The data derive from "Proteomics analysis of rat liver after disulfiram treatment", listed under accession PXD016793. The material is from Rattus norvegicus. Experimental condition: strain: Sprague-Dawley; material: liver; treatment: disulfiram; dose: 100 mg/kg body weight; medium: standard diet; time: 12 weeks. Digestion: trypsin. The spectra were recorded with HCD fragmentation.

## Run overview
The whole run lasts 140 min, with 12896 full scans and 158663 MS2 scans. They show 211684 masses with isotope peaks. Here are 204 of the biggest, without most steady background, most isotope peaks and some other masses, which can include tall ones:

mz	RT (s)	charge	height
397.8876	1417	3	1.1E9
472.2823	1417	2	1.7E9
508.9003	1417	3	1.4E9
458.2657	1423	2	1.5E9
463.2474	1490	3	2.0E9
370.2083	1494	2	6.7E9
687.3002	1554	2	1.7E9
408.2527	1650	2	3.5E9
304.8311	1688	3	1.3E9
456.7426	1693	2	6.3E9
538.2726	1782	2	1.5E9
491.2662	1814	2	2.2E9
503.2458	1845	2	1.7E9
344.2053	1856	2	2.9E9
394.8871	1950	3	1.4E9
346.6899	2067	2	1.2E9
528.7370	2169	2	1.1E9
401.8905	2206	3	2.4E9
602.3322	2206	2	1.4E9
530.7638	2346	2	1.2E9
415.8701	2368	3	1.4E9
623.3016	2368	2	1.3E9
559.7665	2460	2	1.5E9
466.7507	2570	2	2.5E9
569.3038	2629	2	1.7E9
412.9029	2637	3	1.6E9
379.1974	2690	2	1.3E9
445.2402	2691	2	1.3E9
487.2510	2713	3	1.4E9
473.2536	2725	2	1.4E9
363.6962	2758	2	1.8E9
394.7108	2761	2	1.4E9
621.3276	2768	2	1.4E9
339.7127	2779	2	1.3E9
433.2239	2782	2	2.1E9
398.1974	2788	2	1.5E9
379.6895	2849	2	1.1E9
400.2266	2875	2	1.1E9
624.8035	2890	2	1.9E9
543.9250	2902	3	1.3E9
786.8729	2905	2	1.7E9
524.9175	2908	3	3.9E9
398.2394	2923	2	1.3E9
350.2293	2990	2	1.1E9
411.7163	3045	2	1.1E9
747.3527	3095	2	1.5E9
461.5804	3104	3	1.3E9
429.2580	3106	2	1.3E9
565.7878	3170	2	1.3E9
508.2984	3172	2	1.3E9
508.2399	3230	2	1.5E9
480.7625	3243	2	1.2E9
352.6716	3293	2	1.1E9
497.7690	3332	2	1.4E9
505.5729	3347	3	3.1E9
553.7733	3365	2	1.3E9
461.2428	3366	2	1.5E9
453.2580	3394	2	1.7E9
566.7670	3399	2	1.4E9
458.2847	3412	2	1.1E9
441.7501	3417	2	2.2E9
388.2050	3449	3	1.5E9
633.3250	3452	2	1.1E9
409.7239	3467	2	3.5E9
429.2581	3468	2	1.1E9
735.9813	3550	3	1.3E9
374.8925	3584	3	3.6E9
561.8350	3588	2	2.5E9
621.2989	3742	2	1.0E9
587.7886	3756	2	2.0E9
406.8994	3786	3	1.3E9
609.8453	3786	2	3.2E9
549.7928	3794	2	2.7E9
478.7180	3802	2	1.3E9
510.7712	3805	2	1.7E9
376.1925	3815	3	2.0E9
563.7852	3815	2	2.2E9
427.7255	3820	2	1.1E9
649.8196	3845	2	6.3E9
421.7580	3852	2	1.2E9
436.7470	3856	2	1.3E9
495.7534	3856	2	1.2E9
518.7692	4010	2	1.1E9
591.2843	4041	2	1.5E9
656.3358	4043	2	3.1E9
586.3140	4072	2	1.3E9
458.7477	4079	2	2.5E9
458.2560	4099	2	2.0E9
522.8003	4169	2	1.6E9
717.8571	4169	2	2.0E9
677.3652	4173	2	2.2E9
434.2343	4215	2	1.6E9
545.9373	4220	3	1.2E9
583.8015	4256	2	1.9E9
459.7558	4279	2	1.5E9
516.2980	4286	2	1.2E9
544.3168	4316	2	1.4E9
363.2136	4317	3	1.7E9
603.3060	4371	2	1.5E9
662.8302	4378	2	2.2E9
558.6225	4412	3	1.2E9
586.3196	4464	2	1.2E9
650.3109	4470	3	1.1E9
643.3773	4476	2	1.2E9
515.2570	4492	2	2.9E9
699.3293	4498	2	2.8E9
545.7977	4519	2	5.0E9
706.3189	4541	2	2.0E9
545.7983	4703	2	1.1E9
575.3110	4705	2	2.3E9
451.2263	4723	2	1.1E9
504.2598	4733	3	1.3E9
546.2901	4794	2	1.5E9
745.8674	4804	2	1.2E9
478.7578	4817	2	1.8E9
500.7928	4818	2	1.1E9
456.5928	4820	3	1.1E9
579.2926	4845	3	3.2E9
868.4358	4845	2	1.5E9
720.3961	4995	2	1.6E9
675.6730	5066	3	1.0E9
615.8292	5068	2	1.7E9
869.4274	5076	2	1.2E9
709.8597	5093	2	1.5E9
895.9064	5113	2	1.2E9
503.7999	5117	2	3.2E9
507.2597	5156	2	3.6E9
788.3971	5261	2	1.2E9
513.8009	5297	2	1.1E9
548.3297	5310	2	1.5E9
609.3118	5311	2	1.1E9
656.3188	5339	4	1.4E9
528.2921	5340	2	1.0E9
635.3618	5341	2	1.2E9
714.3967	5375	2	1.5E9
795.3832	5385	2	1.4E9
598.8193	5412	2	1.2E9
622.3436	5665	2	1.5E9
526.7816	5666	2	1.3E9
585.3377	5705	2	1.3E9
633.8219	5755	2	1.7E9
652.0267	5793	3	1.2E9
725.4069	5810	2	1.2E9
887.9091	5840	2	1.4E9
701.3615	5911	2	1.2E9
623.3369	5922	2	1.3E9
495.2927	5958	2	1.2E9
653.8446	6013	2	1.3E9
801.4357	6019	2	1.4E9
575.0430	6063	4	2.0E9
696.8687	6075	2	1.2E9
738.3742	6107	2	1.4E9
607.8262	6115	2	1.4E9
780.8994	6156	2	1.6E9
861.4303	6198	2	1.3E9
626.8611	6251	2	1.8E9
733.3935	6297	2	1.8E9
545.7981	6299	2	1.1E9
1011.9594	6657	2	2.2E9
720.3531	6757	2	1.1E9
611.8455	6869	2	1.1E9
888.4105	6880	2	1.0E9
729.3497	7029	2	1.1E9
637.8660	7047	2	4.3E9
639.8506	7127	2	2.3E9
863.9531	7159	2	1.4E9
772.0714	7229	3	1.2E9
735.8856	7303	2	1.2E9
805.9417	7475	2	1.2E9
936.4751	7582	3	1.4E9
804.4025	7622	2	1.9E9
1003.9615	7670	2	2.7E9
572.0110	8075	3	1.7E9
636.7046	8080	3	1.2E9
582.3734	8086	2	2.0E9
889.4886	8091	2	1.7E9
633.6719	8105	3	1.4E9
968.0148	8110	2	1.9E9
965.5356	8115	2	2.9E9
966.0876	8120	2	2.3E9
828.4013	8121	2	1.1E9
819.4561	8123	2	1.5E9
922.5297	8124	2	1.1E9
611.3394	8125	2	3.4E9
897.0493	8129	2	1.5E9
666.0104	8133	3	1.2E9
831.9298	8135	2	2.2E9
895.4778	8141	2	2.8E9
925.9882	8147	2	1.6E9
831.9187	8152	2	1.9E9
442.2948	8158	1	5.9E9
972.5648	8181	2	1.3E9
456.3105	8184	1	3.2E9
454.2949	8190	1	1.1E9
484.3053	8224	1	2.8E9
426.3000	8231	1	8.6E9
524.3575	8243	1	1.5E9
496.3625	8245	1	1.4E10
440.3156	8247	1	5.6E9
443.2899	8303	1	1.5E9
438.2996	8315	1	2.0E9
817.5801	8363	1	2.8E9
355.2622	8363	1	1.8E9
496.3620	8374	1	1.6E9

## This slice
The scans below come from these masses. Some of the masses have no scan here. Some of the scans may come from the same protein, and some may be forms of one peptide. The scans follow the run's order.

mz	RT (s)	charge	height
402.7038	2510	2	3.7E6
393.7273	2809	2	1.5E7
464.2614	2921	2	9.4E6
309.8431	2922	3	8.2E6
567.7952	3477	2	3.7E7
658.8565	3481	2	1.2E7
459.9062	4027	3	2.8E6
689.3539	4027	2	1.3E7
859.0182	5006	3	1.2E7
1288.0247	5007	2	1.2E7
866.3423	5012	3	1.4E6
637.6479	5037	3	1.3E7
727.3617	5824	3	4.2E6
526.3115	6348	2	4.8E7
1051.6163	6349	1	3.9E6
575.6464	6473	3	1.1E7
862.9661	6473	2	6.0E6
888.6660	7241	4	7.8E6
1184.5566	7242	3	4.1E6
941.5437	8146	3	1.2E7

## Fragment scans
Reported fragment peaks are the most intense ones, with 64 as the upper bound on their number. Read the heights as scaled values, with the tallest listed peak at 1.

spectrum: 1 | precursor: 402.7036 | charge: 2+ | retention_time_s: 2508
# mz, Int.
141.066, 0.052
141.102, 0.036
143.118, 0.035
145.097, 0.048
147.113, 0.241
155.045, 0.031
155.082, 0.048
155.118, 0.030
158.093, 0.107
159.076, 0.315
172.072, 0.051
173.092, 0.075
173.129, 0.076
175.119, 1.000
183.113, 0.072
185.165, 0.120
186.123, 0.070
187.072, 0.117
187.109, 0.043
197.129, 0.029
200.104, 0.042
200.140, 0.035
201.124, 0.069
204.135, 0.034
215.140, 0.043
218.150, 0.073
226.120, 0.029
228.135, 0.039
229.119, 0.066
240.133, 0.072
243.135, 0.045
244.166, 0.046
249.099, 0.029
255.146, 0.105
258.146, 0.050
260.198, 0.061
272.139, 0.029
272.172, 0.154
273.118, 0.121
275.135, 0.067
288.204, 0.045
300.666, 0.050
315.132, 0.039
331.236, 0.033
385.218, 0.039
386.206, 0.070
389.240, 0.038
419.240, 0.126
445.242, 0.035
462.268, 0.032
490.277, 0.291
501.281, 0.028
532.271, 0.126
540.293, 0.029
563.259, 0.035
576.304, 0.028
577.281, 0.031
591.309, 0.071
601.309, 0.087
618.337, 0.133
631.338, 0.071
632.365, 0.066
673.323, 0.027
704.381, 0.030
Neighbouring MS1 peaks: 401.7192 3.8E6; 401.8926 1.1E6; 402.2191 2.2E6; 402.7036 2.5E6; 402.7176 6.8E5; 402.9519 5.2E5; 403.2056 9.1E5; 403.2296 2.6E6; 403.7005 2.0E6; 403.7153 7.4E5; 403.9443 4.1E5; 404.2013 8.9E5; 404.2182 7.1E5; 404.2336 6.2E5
Leading candidate: DAQAFPR
ID confidence: 0.98
Source protein: Pyridine nucleotide-disulfide oxidoreductase domain-containing protein 2 (Pyroxd2, Q68FT3)
Peak annotations: 158.093 [y1-NH3], 159.076 [a2], 175.119 [y1], 187.072 [b2], 200.104 [internal-AQ], 255.146 [y2-NH3], 272.172 [y2], 315.132 [b3], 419.240 [y3], 490.277 [y4], 601.309 [y5-NH3], 618.337 [y5]

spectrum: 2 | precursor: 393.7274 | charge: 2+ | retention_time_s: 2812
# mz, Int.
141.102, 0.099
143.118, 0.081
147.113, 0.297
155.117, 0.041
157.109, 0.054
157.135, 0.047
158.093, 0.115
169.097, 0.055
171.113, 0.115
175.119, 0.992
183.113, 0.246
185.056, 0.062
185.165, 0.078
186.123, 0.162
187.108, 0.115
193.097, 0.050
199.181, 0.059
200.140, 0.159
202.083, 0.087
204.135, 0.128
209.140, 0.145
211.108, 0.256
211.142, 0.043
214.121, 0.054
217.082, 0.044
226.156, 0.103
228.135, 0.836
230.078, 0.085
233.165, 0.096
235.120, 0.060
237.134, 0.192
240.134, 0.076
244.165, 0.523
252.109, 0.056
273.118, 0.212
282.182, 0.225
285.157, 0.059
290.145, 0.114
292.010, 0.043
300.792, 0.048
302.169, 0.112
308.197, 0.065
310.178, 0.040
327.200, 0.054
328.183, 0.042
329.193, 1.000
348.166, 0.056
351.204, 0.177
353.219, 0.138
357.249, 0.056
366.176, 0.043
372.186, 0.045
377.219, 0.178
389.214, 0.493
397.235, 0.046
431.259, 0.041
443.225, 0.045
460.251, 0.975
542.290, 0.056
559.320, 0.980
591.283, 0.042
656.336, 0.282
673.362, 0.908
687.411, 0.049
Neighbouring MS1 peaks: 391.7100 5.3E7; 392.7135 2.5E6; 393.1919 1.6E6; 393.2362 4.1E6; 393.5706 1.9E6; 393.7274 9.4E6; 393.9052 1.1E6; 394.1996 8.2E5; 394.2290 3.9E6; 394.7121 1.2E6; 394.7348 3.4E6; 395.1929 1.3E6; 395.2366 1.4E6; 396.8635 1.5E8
Leading candidate: INVAVDR
ID confidence: 0.99
Source protein: Pyridine nucleotide-disulfide oxidoreductase domain-containing protein 2 (Pyroxd2, Q68FT3)
Peak annotations: 143.118 [internal-VA-CO], 157.109 [y1-H2O], 158.093 [y1-NH3], 171.113 [internal-VA], 175.119 [y1], 200.140 [a2], 211.108 [b2-NH3], 228.135 [b2], 273.118 [y2-NH3], 285.157 [internal-NVA], 290.145 [y2], 310.178 [b3-NH3], 327.200 [b3], 328.183 [y6-H2O++], 372.186 [y3-NH3], 389.214 [y3], 443.225 [y4-NH3], 460.251 [y4], 542.290 [y5-NH3], 559.320 [y5], 656.336 [y6-NH3], 673.362 [y6]

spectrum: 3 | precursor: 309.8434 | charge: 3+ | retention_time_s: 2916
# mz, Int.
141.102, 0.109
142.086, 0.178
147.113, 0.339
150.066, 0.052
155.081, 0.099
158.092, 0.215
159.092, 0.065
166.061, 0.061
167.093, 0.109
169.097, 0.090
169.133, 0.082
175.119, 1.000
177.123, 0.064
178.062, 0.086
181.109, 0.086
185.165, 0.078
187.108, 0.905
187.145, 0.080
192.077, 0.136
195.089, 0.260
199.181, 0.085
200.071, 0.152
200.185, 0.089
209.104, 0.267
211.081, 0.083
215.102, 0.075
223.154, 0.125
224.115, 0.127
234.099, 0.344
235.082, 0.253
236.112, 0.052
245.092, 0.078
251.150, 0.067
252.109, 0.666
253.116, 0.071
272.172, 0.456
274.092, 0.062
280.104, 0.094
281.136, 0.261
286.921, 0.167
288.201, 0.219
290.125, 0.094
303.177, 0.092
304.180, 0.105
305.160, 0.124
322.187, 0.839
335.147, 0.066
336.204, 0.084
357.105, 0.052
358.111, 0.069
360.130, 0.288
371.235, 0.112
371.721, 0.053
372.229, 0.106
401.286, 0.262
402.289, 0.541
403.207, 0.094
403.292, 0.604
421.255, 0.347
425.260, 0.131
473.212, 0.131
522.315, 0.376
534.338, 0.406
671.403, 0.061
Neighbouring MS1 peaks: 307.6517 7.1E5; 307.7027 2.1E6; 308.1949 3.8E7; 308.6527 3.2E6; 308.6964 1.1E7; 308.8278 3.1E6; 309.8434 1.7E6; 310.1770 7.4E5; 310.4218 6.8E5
Leading candidate: NAAHIVFR
ID confidence: 0.99
Source protein: Pyridine nucleotide-disulfide oxidoreductase domain-containing protein 2 (Pyroxd2, Q68FT3)
Peak annotations: 158.092 [a2], 175.119 [y1], 305.160 [y2-NH3], 322.187 [y2], 336.204 [y5++], 371.721 [y6++], 421.255 [y3], 534.338 [y4], 671.403 [y5]

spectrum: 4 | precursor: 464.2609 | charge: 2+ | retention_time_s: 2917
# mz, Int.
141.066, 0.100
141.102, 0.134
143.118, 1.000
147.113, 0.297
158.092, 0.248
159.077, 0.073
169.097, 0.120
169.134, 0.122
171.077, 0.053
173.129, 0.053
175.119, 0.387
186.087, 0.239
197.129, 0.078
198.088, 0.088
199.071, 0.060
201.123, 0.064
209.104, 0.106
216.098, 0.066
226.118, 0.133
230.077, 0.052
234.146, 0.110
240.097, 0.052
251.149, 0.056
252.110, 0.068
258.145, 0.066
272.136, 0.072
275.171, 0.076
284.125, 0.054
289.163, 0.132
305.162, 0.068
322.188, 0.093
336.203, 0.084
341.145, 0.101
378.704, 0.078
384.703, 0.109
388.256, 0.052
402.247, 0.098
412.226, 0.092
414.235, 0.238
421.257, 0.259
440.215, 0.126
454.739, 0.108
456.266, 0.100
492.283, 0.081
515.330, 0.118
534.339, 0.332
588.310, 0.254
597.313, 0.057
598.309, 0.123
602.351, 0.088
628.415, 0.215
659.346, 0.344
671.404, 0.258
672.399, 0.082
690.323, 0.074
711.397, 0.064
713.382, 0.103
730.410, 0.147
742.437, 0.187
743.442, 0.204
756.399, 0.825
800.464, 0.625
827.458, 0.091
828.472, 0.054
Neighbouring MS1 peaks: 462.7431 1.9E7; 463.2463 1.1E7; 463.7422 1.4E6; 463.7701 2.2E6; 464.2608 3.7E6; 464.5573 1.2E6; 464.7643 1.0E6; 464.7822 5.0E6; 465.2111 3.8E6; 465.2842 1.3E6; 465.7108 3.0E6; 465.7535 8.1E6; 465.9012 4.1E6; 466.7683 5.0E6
The same neutral mass as scan 3, in a different charge state and at about the same time. The peaks in common include scan 3's y1, y2, y3, y4, y5 and y5++.
Leading candidate: NAAHIVFR
ID confidence: 0.99
Source protein: Pyridine nucleotide-disulfide oxidoreductase domain-containing protein 2 (Pyroxd2, Q68FT3)
Peak annotations: 158.092 [a2], 175.119 [y1], 186.087 [b2], 240.097 [b3-NH3], 305.162 [y2-NH3], 322.188 [y2], 336.203 [y5++], 421.257 [y3], 534.339 [y4], 671.404 [y5], 742.437 [y6]
Probable second peptide in the scan: VPQDVLQK, charge 2, m/z 463.77; its peaks: 147.113 [y1], 197.129 [b2], 275.171 [y2], 388.256 [y3], 440.215 [b4], 602.351 [y5], 730.410 [y6], 827.458 [y7]

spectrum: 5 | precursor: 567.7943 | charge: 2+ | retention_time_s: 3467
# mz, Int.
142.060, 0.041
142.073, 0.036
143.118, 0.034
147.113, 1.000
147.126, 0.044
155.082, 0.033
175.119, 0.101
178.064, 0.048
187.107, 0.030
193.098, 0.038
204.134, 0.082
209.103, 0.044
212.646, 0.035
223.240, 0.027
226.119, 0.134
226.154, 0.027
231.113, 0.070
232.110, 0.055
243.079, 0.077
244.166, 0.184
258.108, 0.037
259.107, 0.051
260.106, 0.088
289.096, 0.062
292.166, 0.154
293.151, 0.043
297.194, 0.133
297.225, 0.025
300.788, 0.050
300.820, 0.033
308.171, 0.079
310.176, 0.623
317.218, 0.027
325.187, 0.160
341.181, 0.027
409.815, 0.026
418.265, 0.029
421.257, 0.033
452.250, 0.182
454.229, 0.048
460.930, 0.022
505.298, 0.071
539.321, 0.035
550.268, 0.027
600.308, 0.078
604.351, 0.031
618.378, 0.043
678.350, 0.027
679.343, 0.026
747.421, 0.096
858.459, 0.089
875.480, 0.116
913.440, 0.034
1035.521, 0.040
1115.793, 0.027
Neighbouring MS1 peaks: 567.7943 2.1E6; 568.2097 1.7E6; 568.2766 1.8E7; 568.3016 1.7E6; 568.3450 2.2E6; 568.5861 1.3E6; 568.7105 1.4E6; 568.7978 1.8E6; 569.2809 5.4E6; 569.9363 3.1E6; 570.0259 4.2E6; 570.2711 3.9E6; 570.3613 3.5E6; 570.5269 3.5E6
Leading candidate: VC(+57.02)QELSTLGK
ID confidence: 0.99
Source protein: Vitamin D-binding protein (Gc, P04276)
Peak annotations: 147.113 [y1], 187.107 [y2-NH3], 204.134 [y2], 232.110 [a2], 260.106 [b2], 317.218 [y3], 418.265 [y4], 505.298 [y5], 618.378 [y6], 747.421 [y7], 858.459 [y8-NH3], 875.480 [y8], 913.440 [b8-H2O], 1035.521 [y9]

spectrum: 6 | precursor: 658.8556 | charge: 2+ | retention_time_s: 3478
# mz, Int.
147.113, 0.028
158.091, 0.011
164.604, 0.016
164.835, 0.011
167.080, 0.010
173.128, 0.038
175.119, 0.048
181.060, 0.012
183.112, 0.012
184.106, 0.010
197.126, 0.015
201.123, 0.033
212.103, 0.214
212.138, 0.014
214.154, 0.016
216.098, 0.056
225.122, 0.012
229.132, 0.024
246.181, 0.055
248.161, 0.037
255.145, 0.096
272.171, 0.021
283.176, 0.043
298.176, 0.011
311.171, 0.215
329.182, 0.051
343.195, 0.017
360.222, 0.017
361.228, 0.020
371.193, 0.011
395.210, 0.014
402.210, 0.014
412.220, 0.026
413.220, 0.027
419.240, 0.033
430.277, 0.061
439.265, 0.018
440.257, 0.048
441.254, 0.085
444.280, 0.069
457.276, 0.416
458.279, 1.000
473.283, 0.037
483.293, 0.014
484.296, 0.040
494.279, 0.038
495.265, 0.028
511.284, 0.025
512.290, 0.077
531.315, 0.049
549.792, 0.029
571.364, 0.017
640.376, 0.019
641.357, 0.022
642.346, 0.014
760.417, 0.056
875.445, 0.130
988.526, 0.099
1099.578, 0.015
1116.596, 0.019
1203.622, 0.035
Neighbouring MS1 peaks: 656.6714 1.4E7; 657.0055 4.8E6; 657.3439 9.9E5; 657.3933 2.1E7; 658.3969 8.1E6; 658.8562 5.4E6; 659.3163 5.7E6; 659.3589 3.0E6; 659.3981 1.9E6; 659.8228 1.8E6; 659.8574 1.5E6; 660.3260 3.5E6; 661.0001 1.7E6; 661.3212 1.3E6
Leading candidate: ISQLDTQSPVTK
ID confidence: 0.99
Source protein: Pyridine nucleotide-disulfide oxidoreductase domain-containing protein 2 (Pyroxd2, Q68FT3)
Peak annotations: 147.113 [y1], 173.128 [a2], 183.112 [b2-H2O], 201.123 [b2], 248.161 [y2], 298.176 [internal-PVT], 311.171 [b3-H2O], 329.182 [b3], 412.220 [internal-QSPV], 444.280 [y4], 531.315 [y5], 549.792 [y10-H2O++], 641.357 [y6-H2O], 642.346 [y6-NH3], 760.417 [y7], 875.445 [y8], 988.526 [y9], 1116.596 [y10], 1203.622 [y11]

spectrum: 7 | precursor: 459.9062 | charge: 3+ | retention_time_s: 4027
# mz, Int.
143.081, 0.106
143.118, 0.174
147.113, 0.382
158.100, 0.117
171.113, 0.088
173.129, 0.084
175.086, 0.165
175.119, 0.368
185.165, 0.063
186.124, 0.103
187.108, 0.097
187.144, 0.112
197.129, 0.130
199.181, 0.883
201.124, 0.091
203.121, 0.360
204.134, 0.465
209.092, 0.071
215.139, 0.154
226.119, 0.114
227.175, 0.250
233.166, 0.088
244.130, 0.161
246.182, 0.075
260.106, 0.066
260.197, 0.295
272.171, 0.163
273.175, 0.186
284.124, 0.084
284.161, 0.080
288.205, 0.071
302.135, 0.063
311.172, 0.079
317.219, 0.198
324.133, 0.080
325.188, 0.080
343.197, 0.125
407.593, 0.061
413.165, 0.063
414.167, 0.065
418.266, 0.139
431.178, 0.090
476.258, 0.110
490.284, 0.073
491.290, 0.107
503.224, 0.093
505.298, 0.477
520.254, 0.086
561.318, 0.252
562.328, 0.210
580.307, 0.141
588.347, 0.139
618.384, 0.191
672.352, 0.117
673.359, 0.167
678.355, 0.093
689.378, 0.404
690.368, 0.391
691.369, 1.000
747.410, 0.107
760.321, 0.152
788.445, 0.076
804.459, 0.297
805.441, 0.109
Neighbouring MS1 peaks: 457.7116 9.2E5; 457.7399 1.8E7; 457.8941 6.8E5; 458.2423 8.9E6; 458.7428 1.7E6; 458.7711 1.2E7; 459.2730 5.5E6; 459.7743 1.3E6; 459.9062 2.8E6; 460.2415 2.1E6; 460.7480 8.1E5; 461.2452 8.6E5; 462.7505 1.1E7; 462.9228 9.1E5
Relative to scan 5, this peptide measures about 243.12 Da heavier. The peaks in common include scan 5's y1, y2, y3, y4, y5 and y6. Shifted by that mass: scan 5's b2 to 503.224 (b4 here).
Leading candidate: DKVC(+57.02)QELSTLGK
ID confidence: 0.99
Source protein: Vitamin D-binding protein (Gc, P04276)
Peak annotations: 147.113 [y1], 186.124 [y2-H2O], 187.108 [y2-NH3], 201.124 [y4-NH3++], 204.134 [y2], 226.119 [b2-H2O], 244.130 [b2], 317.219 [y3], 325.188 [b3-H2O], 343.197 [b3], 418.266 [y4], 503.224 [b4], 505.298 [y5], 618.384 [y6], 760.321 [b6]

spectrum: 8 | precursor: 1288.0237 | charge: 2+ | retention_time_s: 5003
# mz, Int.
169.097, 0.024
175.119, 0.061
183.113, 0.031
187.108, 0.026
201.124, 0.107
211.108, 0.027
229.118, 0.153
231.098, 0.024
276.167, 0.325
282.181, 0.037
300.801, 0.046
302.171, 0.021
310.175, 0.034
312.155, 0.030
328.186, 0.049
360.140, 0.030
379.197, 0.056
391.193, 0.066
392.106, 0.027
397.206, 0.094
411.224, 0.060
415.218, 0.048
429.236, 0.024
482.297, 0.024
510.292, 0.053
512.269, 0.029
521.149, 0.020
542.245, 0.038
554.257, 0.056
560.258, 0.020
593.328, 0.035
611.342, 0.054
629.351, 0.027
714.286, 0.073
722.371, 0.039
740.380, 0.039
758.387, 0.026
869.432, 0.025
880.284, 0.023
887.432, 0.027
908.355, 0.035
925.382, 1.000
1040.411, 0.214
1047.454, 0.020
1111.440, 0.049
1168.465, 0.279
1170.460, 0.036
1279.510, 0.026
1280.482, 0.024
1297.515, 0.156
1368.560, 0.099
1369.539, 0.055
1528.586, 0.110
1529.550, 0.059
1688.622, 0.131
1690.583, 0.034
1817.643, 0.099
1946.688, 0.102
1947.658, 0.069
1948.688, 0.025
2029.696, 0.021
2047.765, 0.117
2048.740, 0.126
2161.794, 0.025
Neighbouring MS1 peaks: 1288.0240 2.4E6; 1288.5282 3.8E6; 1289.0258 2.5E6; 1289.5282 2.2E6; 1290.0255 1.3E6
Leading candidate: EVVSLTEEC(+57.02)C(+57.02)AEGADPNC(+57.02)YDTR
ID confidence: 0.99
Source protein: Vitamin D-binding protein (Gc, P04276)
Peak annotations: 169.097 [internal-VS-H2O], 175.119 [y1], 187.108 [internal-VS], 201.124 [a2], 211.108 [b2-H2O], 229.118 [b2], 231.098 [internal-TE], 276.167 [y2], 302.171 [internal-SLT], 310.175 [b3-H2O], 328.186 [b3], 360.140 [internal-TEE], 391.193 [y3], 392.106 [internal-C(+57.02)C(+57.02)A], 397.206 [b4-H2O], 415.218 [b4], 510.292 [b5-H2O], 521.149 [internal-EC(+57.02)C(+57.02)A], 554.257 [y4], 611.342 [b6-H2O], 629.351 [b6], 714.286 [y5], 740.380 [b7-H2O], 758.387 [b7], 869.432 [b8-H2O], 887.432 [b8], 908.355 [y7-NH3], 925.382 [y7], 1040.411 [y8], 1047.454 [b9], 1111.440 [y9], 1168.465 [y10], 1279.510 [prec-NH3++], 1280.482 [y11-NH3], 1297.515 [y11], 1368.560 [y12], 1528.586 [y13], 1688.622 [y14], 1817.643 [y15], 1946.688 [y16], 2047.765 [y17]

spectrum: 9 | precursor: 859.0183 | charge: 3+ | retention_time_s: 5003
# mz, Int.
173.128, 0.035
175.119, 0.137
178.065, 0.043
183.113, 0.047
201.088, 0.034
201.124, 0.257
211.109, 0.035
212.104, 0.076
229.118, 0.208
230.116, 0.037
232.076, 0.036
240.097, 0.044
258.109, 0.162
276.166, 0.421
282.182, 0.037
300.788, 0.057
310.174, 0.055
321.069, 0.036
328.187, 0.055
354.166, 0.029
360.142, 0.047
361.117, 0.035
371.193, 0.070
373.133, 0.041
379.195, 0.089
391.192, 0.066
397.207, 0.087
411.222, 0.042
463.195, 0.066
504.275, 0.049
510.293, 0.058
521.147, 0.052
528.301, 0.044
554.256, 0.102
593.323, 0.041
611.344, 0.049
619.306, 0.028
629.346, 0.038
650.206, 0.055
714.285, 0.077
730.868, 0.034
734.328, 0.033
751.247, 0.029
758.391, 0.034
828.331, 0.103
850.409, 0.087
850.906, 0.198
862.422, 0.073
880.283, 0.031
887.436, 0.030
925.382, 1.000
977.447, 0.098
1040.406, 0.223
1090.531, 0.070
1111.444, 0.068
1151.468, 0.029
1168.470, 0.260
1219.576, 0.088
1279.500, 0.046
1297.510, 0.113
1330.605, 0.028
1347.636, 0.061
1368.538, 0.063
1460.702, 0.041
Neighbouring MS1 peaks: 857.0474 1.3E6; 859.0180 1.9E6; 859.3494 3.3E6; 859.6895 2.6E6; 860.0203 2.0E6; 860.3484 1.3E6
The same neutral mass as scan 8, in a different charge state and at about the same time. Shared peaks include that scan's y4, y5, y7, y8, y9, y10, y11 and y12.
Leading candidate: EVVSLTEEC(+57.02)C(+57.02)AEGADPNC(+57.02)YDTR
ID confidence: 0.99
Source protein: Vitamin D-binding protein (Gc, P04276)
Peak annotations: 175.119 [y1], 201.088 [internal-AE], 201.124 [a2], 211.109 [b2-H2O], 212.104 [internal-PN], 229.118 [b2], 232.076 [internal-C(+57.02)A], 240.097 [internal-AEG-H2O], 258.109 [internal-AEG], 276.166 [y2], 310.174 [b3-H2O], 321.069 [internal-C(+57.02)C(+57.02)], 328.187 [b3], 360.142 [internal-TEE], 361.117 [internal-C(+57.02)AE], 373.133 [internal-EGAD], 391.192 [y3], 397.207 [b4-H2O], 463.195 [y7++], 510.293 [b5-H2O], 521.147 [internal-EC(+57.02)C(+57.02)A], 528.301 [b5], 554.256 [y4], 611.344 [b6-H2O], 629.346 [b6], 714.285 [y5], 758.391 [b7], 828.331 [y6], 887.436 [b8], 925.382 [y7], 1040.406 [y8], 1111.444 [y9], 1168.470 [y10], 1279.500 [y11-H2O], 1297.510 [y11], 1368.538 [y12]

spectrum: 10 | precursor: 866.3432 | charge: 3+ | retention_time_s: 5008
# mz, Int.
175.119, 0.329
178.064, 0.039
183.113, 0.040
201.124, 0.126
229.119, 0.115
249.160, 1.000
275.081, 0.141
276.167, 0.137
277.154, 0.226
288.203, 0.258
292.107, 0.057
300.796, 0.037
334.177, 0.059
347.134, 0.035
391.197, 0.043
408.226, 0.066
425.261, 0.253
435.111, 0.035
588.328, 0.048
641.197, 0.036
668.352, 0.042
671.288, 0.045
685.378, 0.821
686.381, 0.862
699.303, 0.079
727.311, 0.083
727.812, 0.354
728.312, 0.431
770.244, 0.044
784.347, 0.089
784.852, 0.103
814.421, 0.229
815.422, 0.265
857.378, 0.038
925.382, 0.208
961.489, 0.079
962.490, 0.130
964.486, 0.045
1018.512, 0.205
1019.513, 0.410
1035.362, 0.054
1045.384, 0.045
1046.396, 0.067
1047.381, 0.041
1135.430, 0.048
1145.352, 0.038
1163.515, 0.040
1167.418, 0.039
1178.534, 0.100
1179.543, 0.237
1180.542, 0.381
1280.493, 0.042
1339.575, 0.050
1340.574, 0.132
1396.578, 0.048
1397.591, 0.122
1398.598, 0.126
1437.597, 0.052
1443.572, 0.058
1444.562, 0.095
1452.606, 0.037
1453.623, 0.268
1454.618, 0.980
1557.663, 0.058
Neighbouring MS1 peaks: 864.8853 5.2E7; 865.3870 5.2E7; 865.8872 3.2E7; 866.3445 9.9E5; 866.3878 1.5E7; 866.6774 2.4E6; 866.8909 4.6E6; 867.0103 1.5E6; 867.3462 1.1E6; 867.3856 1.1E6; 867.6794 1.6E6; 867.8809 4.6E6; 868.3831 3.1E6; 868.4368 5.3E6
Leading candidate: EVVSLTEEC(+57.02)C(+57.02)AEGADPNC(+57.02)YDTR and a sodium ion in place of a proton (+21.982 Da), position not fixed by the fragments
ID confidence: 0.40
Source protein: Vitamin D-binding protein (Gc, P04276), if the peptide is right
Peak annotations: 175.119 [y1], 201.124 [a2], 229.119 [b2], 276.167 [y2], 391.197 [y3], 925.382 [y7], 1035.362 [y17++], 1135.430 [y19++], 1280.493 [y11-NH3]

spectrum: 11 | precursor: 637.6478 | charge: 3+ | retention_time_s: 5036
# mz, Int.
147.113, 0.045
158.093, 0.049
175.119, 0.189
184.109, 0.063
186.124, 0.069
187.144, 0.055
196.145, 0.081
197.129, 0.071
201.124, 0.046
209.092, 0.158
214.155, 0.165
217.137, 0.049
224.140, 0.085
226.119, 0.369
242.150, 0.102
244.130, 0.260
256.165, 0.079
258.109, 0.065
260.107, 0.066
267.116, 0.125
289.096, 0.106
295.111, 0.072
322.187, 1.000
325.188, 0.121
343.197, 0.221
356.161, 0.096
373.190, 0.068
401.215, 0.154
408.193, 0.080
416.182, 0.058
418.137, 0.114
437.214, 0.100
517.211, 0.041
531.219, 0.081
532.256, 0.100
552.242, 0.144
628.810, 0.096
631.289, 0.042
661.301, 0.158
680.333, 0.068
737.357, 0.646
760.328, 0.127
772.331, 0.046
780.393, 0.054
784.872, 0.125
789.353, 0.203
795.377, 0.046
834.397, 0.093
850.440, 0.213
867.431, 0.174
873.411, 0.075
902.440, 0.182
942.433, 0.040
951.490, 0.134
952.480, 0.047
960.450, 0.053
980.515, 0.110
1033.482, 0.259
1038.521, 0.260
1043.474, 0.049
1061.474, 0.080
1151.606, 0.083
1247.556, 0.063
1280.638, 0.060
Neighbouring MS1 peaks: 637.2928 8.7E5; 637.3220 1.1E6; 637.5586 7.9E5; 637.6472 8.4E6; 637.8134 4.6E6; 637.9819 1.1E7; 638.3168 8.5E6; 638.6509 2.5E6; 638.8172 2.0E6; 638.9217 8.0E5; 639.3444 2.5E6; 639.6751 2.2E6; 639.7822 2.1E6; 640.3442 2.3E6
Against scan 7, this peptide measures about 533.22 Da heavier. Recurring here: scan 7's b2, b3 and b6. Shifted by that mass: scan 7's y1 to 680.333 (y5 here), y2 to 737.357 (y6 here), y3 to 850.440 (y7 here), y4 to 951.490 (y8 here), y5 to 1038.521 (y9 here).
Leading candidate: DKVC(+57.02)QELSTLGKDDFR
ID confidence: 0.99
Source protein: Vitamin D-binding protein (Gc, P04276)
Peak annotations: 158.093 [y1-NH3], 175.119 [y1], 186.124 [internal-GK], 201.124 [internal-LS], 226.119 [b2-H2O], 244.130 [b2], 258.109 [internal-QE], 260.107 [internal-VC(+57.02)], 289.096 [internal-C(+57.02)Q], 322.187 [y2], 325.188 [b3-H2O], 343.197 [b3], 418.137 [internal-C(+57.02)QE], 437.214 [y3], 517.211 [internal-VC(+57.02)QE], 552.242 [y4], 631.289 [b5], 680.333 [y5], 737.357 [y6], 760.328 [b6], 784.872 [y13++], 795.377 [b14++], 850.440 [y7], 873.411 [b7], 942.433 [b8-H2O], 951.490 [y8], 960.450 [b8], 1038.521 [y9], 1043.474 [b9-H2O], 1151.606 [y10], 1280.638 [y11]

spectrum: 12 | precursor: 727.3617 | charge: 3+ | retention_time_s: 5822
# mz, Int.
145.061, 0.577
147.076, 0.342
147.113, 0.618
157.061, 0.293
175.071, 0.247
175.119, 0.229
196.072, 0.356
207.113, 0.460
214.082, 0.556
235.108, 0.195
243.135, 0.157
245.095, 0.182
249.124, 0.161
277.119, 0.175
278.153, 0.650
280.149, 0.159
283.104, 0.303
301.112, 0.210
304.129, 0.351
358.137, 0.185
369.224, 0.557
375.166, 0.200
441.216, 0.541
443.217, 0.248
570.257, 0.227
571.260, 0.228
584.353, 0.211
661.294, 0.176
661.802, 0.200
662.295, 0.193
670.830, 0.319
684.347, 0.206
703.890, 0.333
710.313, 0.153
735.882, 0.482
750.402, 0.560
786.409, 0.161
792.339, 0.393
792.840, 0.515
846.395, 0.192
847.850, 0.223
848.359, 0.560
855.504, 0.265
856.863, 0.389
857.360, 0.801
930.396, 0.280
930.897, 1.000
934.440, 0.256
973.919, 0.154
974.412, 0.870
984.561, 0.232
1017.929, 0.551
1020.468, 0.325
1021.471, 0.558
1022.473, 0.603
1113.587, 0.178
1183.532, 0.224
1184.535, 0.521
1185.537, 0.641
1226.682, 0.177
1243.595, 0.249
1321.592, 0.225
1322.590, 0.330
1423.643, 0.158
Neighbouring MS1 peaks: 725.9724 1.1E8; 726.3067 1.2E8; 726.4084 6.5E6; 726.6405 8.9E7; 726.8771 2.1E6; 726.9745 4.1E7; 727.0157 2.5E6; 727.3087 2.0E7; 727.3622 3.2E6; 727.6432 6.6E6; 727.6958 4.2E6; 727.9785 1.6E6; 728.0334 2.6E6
Leading candidate: NPYSFTPM(+15.99)LEEGTLSKPPR
ID confidence: 0.90
Source protein: Pyridine nucleotide-disulfide oxidoreductase domain-containing protein 2 (Pyroxd2, Q68FT3)
Peak annotations: 175.119 [y1], 358.137 [b3-NH3], 369.224 [y3], 375.166 [b3], 584.353 [y5], 703.890 [y13-CH4SO++], 710.313 [b6], 735.882 [y13++], 786.409 [y14++], 855.504 [y8], 1113.587 [y10], 1226.682 [y11]

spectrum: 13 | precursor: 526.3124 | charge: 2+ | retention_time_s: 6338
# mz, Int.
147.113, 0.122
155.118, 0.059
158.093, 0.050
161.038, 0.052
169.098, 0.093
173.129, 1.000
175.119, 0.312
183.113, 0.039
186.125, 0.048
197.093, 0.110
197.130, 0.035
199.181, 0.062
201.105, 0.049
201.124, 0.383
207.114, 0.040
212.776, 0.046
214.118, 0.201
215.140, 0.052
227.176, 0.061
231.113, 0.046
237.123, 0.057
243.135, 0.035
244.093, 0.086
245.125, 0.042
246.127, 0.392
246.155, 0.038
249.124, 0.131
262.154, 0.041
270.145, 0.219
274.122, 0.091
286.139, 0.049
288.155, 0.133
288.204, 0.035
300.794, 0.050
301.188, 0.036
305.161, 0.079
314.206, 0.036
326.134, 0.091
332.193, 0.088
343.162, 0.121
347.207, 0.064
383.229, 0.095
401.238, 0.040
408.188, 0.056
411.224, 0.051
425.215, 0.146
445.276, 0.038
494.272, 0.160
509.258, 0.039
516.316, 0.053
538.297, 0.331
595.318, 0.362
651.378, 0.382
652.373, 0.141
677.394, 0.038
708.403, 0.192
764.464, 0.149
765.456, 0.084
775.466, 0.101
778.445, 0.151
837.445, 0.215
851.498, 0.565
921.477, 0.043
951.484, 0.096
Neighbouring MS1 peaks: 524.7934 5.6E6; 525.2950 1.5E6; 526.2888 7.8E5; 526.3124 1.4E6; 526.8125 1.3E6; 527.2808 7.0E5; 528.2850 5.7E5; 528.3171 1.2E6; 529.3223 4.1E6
Leading candidate: SLSLILYSR
ID confidence: 0.99
Source protein: Vitamin D-binding protein (Gc, P04276)
Peak annotations: 158.093 [y1-NH3], 173.129 [a2], 175.119 [y1], 183.113 [b2-H2O], 199.181 [internal-LI-CO], 201.124 [b2], 227.176 [internal-LI], 245.125 [y2-NH3], 262.154 [y2], 270.145 [b3-H2O], 288.155 [b3], 314.206 [internal-LSL], 383.229 [b4-H2O], 401.238 [b4], 408.188 [y3-NH3], 425.215 [y3], 538.297 [y4], 651.378 [y5], 764.464 [y6], 851.498 [y7]

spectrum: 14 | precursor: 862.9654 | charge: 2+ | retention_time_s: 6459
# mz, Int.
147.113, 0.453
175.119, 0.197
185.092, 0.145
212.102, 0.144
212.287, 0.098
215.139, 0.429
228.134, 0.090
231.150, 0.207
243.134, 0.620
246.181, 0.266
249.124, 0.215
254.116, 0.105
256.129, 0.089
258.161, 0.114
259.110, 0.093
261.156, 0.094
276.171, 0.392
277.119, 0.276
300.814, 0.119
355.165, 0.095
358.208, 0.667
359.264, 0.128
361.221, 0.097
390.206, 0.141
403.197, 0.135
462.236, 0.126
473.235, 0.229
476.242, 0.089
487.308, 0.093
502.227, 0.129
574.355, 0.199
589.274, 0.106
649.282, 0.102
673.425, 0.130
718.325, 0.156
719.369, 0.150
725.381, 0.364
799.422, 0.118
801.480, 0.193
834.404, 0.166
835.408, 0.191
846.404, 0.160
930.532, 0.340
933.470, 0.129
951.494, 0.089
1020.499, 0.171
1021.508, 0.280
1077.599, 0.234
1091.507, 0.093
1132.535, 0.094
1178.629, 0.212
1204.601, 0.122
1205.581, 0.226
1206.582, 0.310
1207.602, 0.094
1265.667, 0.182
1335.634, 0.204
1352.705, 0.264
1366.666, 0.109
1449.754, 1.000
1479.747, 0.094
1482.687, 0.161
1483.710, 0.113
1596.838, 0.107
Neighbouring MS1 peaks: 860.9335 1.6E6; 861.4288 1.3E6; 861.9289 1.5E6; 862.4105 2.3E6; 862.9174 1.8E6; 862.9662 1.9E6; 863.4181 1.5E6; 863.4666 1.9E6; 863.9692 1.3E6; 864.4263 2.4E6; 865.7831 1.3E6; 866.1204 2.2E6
Leading candidate: KFPSSTFEQVSQLVK
ID confidence: 0.99
Source protein: Vitamin D-binding protein (Gc, P04276)
Peak annotations: 147.113 [y1], 246.181 [y2], 258.161 [b2-H2O], 276.171 [b2], 359.264 [y3], 574.355 [y5], 649.282 [internal-PSSTFE], 673.425 [y6], 725.381 [y13++], 801.480 [y7], 930.532 [y8], 1077.599 [y9], 1178.629 [y10], 1265.667 [y11], 1352.705 [y12], 1366.666 [b12], 1449.754 [y13], 1479.747 [b13], 1596.838 [y14]
Probable second peptide in the scan: IEFEGQSVDFVDPNK, charge 2, m/z 862.42; its peaks: 243.134 [b2], 261.156 [y2], 358.208 [y3], 473.235 [y4], 719.369 [y6], 834.404 [y7], 933.470 [y8], 1020.499 [y9], 1205.581 [y11]

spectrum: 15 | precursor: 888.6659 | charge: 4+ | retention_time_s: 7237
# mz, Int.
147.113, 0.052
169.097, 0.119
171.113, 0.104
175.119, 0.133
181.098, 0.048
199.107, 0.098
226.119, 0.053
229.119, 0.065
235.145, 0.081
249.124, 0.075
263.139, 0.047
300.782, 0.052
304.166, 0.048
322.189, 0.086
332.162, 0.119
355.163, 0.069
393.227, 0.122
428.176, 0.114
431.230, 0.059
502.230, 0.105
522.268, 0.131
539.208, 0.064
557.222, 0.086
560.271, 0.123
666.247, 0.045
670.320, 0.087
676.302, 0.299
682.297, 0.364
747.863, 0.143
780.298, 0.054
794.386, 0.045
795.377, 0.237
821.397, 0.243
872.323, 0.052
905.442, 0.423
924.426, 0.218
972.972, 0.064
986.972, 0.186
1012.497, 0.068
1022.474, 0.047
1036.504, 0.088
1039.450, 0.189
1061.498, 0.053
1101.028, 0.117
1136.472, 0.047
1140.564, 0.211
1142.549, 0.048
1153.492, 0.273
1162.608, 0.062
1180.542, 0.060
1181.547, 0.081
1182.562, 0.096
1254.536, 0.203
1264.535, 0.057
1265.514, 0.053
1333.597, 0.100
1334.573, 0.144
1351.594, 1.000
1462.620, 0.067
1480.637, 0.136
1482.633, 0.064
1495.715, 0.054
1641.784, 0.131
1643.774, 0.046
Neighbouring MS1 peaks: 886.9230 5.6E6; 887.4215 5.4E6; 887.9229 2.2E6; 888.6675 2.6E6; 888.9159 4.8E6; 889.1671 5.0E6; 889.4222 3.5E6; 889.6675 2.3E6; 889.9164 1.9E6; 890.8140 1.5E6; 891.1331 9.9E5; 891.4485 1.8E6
Leading candidate: KLC(+57.02)MAALSHQPQEFPAYVEPTNDEIC(+57.02)EAFR
ID confidence: 0.99
Source protein: Vitamin D-binding protein (Gc, P04276)
Peak annotations: 169.097 [internal-PA], 171.113 [internal-PT-CO], 175.119 [y1], 181.098 [internal-PT-H2O], 199.107 [internal-PT], 226.119 [internal-QP], 229.119 [internal-VE], 235.145 [internal-YV-CO], 263.139 [internal-YV], 322.189 [y2], 332.162 [internal-PAY], 355.163 [internal-PQE], 393.227 [y3], 428.176 [internal-PTND], 431.230 [internal-PAYV], 502.230 [internal-PQEF], 522.268 [y4], 557.222 [internal-PTNDE], 560.271 [internal-PAYVE], 670.320 [internal-PQEFPA], 676.302 [y11++], 682.297 [y5], 747.863 [b13++], 795.377 [y6], 821.397 [b14++], 905.442 [b16++], 924.426 [y7], 986.972 [b17++], 1012.497 [b9], 1036.504 [b18++], 1039.450 [y8], 1101.028 [b19++], 1136.472 [y9-NH3], 1140.564 [b10], 1153.492 [y9], 1254.536 [y10], 1334.573 [y11-NH3], 1351.594 [y11], 1462.620 [y12-H2O], 1480.637 [y12], 1641.784 [b14]

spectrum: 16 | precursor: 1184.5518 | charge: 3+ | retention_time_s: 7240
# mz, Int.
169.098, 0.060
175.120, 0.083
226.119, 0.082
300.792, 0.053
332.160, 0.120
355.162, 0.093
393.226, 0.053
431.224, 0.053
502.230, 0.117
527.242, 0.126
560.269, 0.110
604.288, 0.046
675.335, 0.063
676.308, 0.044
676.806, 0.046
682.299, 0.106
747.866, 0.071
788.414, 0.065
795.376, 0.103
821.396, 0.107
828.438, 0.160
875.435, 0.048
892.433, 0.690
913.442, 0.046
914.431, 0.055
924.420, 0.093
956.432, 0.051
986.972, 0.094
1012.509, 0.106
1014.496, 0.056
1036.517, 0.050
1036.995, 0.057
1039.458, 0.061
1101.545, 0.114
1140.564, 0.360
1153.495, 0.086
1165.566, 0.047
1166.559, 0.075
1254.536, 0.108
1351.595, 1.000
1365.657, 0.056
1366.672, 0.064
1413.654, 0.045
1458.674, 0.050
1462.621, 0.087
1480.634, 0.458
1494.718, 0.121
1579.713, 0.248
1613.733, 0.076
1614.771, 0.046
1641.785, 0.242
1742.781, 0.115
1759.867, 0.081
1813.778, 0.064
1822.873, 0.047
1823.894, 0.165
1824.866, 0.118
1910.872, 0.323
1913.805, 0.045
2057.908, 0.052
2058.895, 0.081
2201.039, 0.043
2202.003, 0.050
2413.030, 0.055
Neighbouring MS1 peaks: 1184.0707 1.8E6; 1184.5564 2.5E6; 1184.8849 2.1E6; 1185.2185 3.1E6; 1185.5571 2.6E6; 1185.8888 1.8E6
Same neutral mass as scan 15, in a different charge state and at about the same time. Recurring here: that scan's y6, y7, y8, y9, y10, y11, y11++ and y12.
Leading candidate: KLC(+57.02)MAALSHQPQEFPAYVEPTNDEIC(+57.02)EAFR
ID confidence: 0.99
Source protein: Vitamin D-binding protein (Gc, P04276)
Peak annotations: 169.098 [internal-PA], 175.120 [y1], 226.119 [internal-QP], 332.160 [internal-PAY], 355.162 [internal-PQE], 393.226 [y3], 502.230 [internal-PQEF], 560.269 [internal-PAYVE], 604.288 [b5], 675.335 [b6], 676.308 [y11++], 676.806 [y11++ iso1], 682.299 [y5], 747.866 [b13++], 788.414 [b7], 795.376 [y6], 821.396 [b14++], 875.435 [b8], 924.420 [y7], 986.972 [b17++], 1012.509 [b9], 1036.517 [b18++], 1039.458 [y8], 1140.564 [b10], 1153.495 [y9], 1254.536 [y10], 1351.595 [y11], 1365.657 [b12], 1366.672 [b12 iso1], 1462.621 [y12-H2O], 1480.634 [y12], 1494.718 [b13], 1579.713 [y13], 1641.785 [b14], 1742.781 [y14], 1813.778 [y15], 1910.872 [y16], 2057.908 [y17], 2058.895 [y17 iso1], 2201.039 [b19]

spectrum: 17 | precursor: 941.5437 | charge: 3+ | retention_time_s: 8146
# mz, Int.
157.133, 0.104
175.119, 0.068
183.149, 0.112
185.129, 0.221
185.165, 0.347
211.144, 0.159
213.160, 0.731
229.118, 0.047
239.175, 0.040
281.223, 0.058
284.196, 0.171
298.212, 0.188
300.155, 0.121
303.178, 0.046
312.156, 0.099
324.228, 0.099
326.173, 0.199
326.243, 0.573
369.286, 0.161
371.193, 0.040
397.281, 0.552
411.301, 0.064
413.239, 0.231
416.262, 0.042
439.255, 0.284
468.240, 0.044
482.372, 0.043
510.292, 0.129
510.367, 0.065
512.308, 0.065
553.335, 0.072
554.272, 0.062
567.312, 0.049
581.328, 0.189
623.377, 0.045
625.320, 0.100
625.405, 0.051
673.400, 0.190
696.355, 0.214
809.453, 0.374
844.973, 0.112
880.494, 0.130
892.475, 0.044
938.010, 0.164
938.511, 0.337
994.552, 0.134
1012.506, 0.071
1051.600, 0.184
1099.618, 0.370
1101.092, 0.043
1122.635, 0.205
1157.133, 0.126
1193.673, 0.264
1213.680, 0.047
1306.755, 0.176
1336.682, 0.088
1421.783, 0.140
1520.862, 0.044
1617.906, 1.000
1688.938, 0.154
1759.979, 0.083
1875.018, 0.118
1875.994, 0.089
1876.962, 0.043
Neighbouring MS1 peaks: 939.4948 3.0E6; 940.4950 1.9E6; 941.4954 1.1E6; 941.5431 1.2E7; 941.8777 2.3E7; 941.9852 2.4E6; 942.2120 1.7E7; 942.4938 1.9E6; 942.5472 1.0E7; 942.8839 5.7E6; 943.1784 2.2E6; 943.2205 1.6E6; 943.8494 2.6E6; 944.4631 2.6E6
Leading candidate: LVLAIDPLLDAAPVDIAALQHGSLLQR
ID confidence: 0.99
Source protein: Pyridine nucleotide-disulfide oxidoreductase domain-containing protein 2 (Pyroxd2, Q68FT3)
Peak annotations: 157.133 [internal-LA-CO], 175.119 [y1], 183.149 [internal-PL-CO], 185.129 [internal-LA], 185.165 [a2], 211.144 [internal-PL], 213.160 [b2], 229.118 [internal-ID], 284.196 [internal-VLA], 298.212 [internal-LAI], 300.155 [internal-AID], 303.178 [y2], 312.156 [internal-PVD], 324.228 [internal-PLL], 326.173 [internal-IDP], 326.243 [b3], 369.286 [a4], 371.193 [internal-LDAA], 397.281 [b4], 413.239 [internal-LAID], 416.262 [y3], 439.255 [internal-IDPL], 482.372 [a5], 510.292 [internal-PLLDA], 510.367 [b5], 567.312 [internal-PVDIAA], 581.328 [internal-PLLDAA], 673.400 [y6], 809.453 [y15++], 844.973 [y16++], 880.494 [y17++], 938.010 [y18++], 938.511 [y8], 994.552 [y19++], 1051.600 [y9], 1099.618 [y21++], 1122.635 [y10], 1157.133 [y22++], 1193.673 [y11], 1213.680 [y23++], 1306.755 [y12], 1421.783 [y13], 1520.862 [y14], 1617.906 [y15], 1688.938 [y16], 1759.979 [y17], 1875.018 [y18]

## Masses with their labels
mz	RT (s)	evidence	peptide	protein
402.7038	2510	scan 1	DAQAFPR	Pyroxd2
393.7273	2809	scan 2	INVAVDR	Pyroxd2
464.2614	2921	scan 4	NAAHIVFR	Pyroxd2
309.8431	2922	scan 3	NAAHIVFR	Pyroxd2
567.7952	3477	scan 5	VC(+57.02)QELSTLGK	Gc
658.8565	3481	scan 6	ISQLDTQSPVTK	Pyroxd2
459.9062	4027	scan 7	DKVC(+57.02)QELSTLGK	Gc
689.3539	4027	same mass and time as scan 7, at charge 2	DKVC(+57.02)QELSTLGK	Gc
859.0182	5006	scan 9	EVVSLTEEC(+57.02)C(+57.02)AEGADPNC(+57.02)YDTR	Gc
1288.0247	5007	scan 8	EVVSLTEEC(+57.02)C(+57.02)AEGADPNC(+57.02)YDTR	Gc
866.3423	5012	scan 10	EVVSLTEEC(+57.02)C(+57.02)AEGADPNC(+57.02)YDTR, carrying a sodium ion in place of a proton (+21.982 Da) at an undetermined site (only a guess)	Gc, if the peptide is right
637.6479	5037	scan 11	DKVC(+57.02)QELSTLGKDDFR	Gc
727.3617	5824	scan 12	NPYSFTPM(+15.99)LEEGTLSKPPR	Pyroxd2
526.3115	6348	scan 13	SLSLILYSR	Gc
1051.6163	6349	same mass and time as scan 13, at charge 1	SLSLILYSR	Gc
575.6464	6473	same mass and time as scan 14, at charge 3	KFPSSTFEQVSQLVK	Gc
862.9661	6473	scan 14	KFPSSTFEQVSQLVK	Gc
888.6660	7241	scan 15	KLC(+57.02)MAALSHQPQEFPAYVEPTNDEIC(+57.02)EAFR	Gc
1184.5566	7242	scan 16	KLC(+57.02)MAALSHQPQEFPAYVEPTNDEIC(+57.02)EAFR	Gc
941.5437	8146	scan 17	LVLAIDPLLDAAPVDIAALQHGSLLQR	Pyroxd2

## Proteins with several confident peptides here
- Scans 1, 2, 3, 4, 6, 12 and 17: 6 peptides of Pyridine nucleotide-disulfide oxidoreductase domain-containing protein 2 (Pyroxd2, Q68FT3). These scans cover residues 115-133, 155-161, 169-195, 365-383 and 569-576 of its 581 residues.
- Scans 5, 7, 8, 9, 11, 13, 14, 15 and 16: 7 peptides of Vitamin D-binding protein (Gc, P04276). These scans cover residues 26-87 and 120-149 of its 476 residues. Scan 10 may belong here too.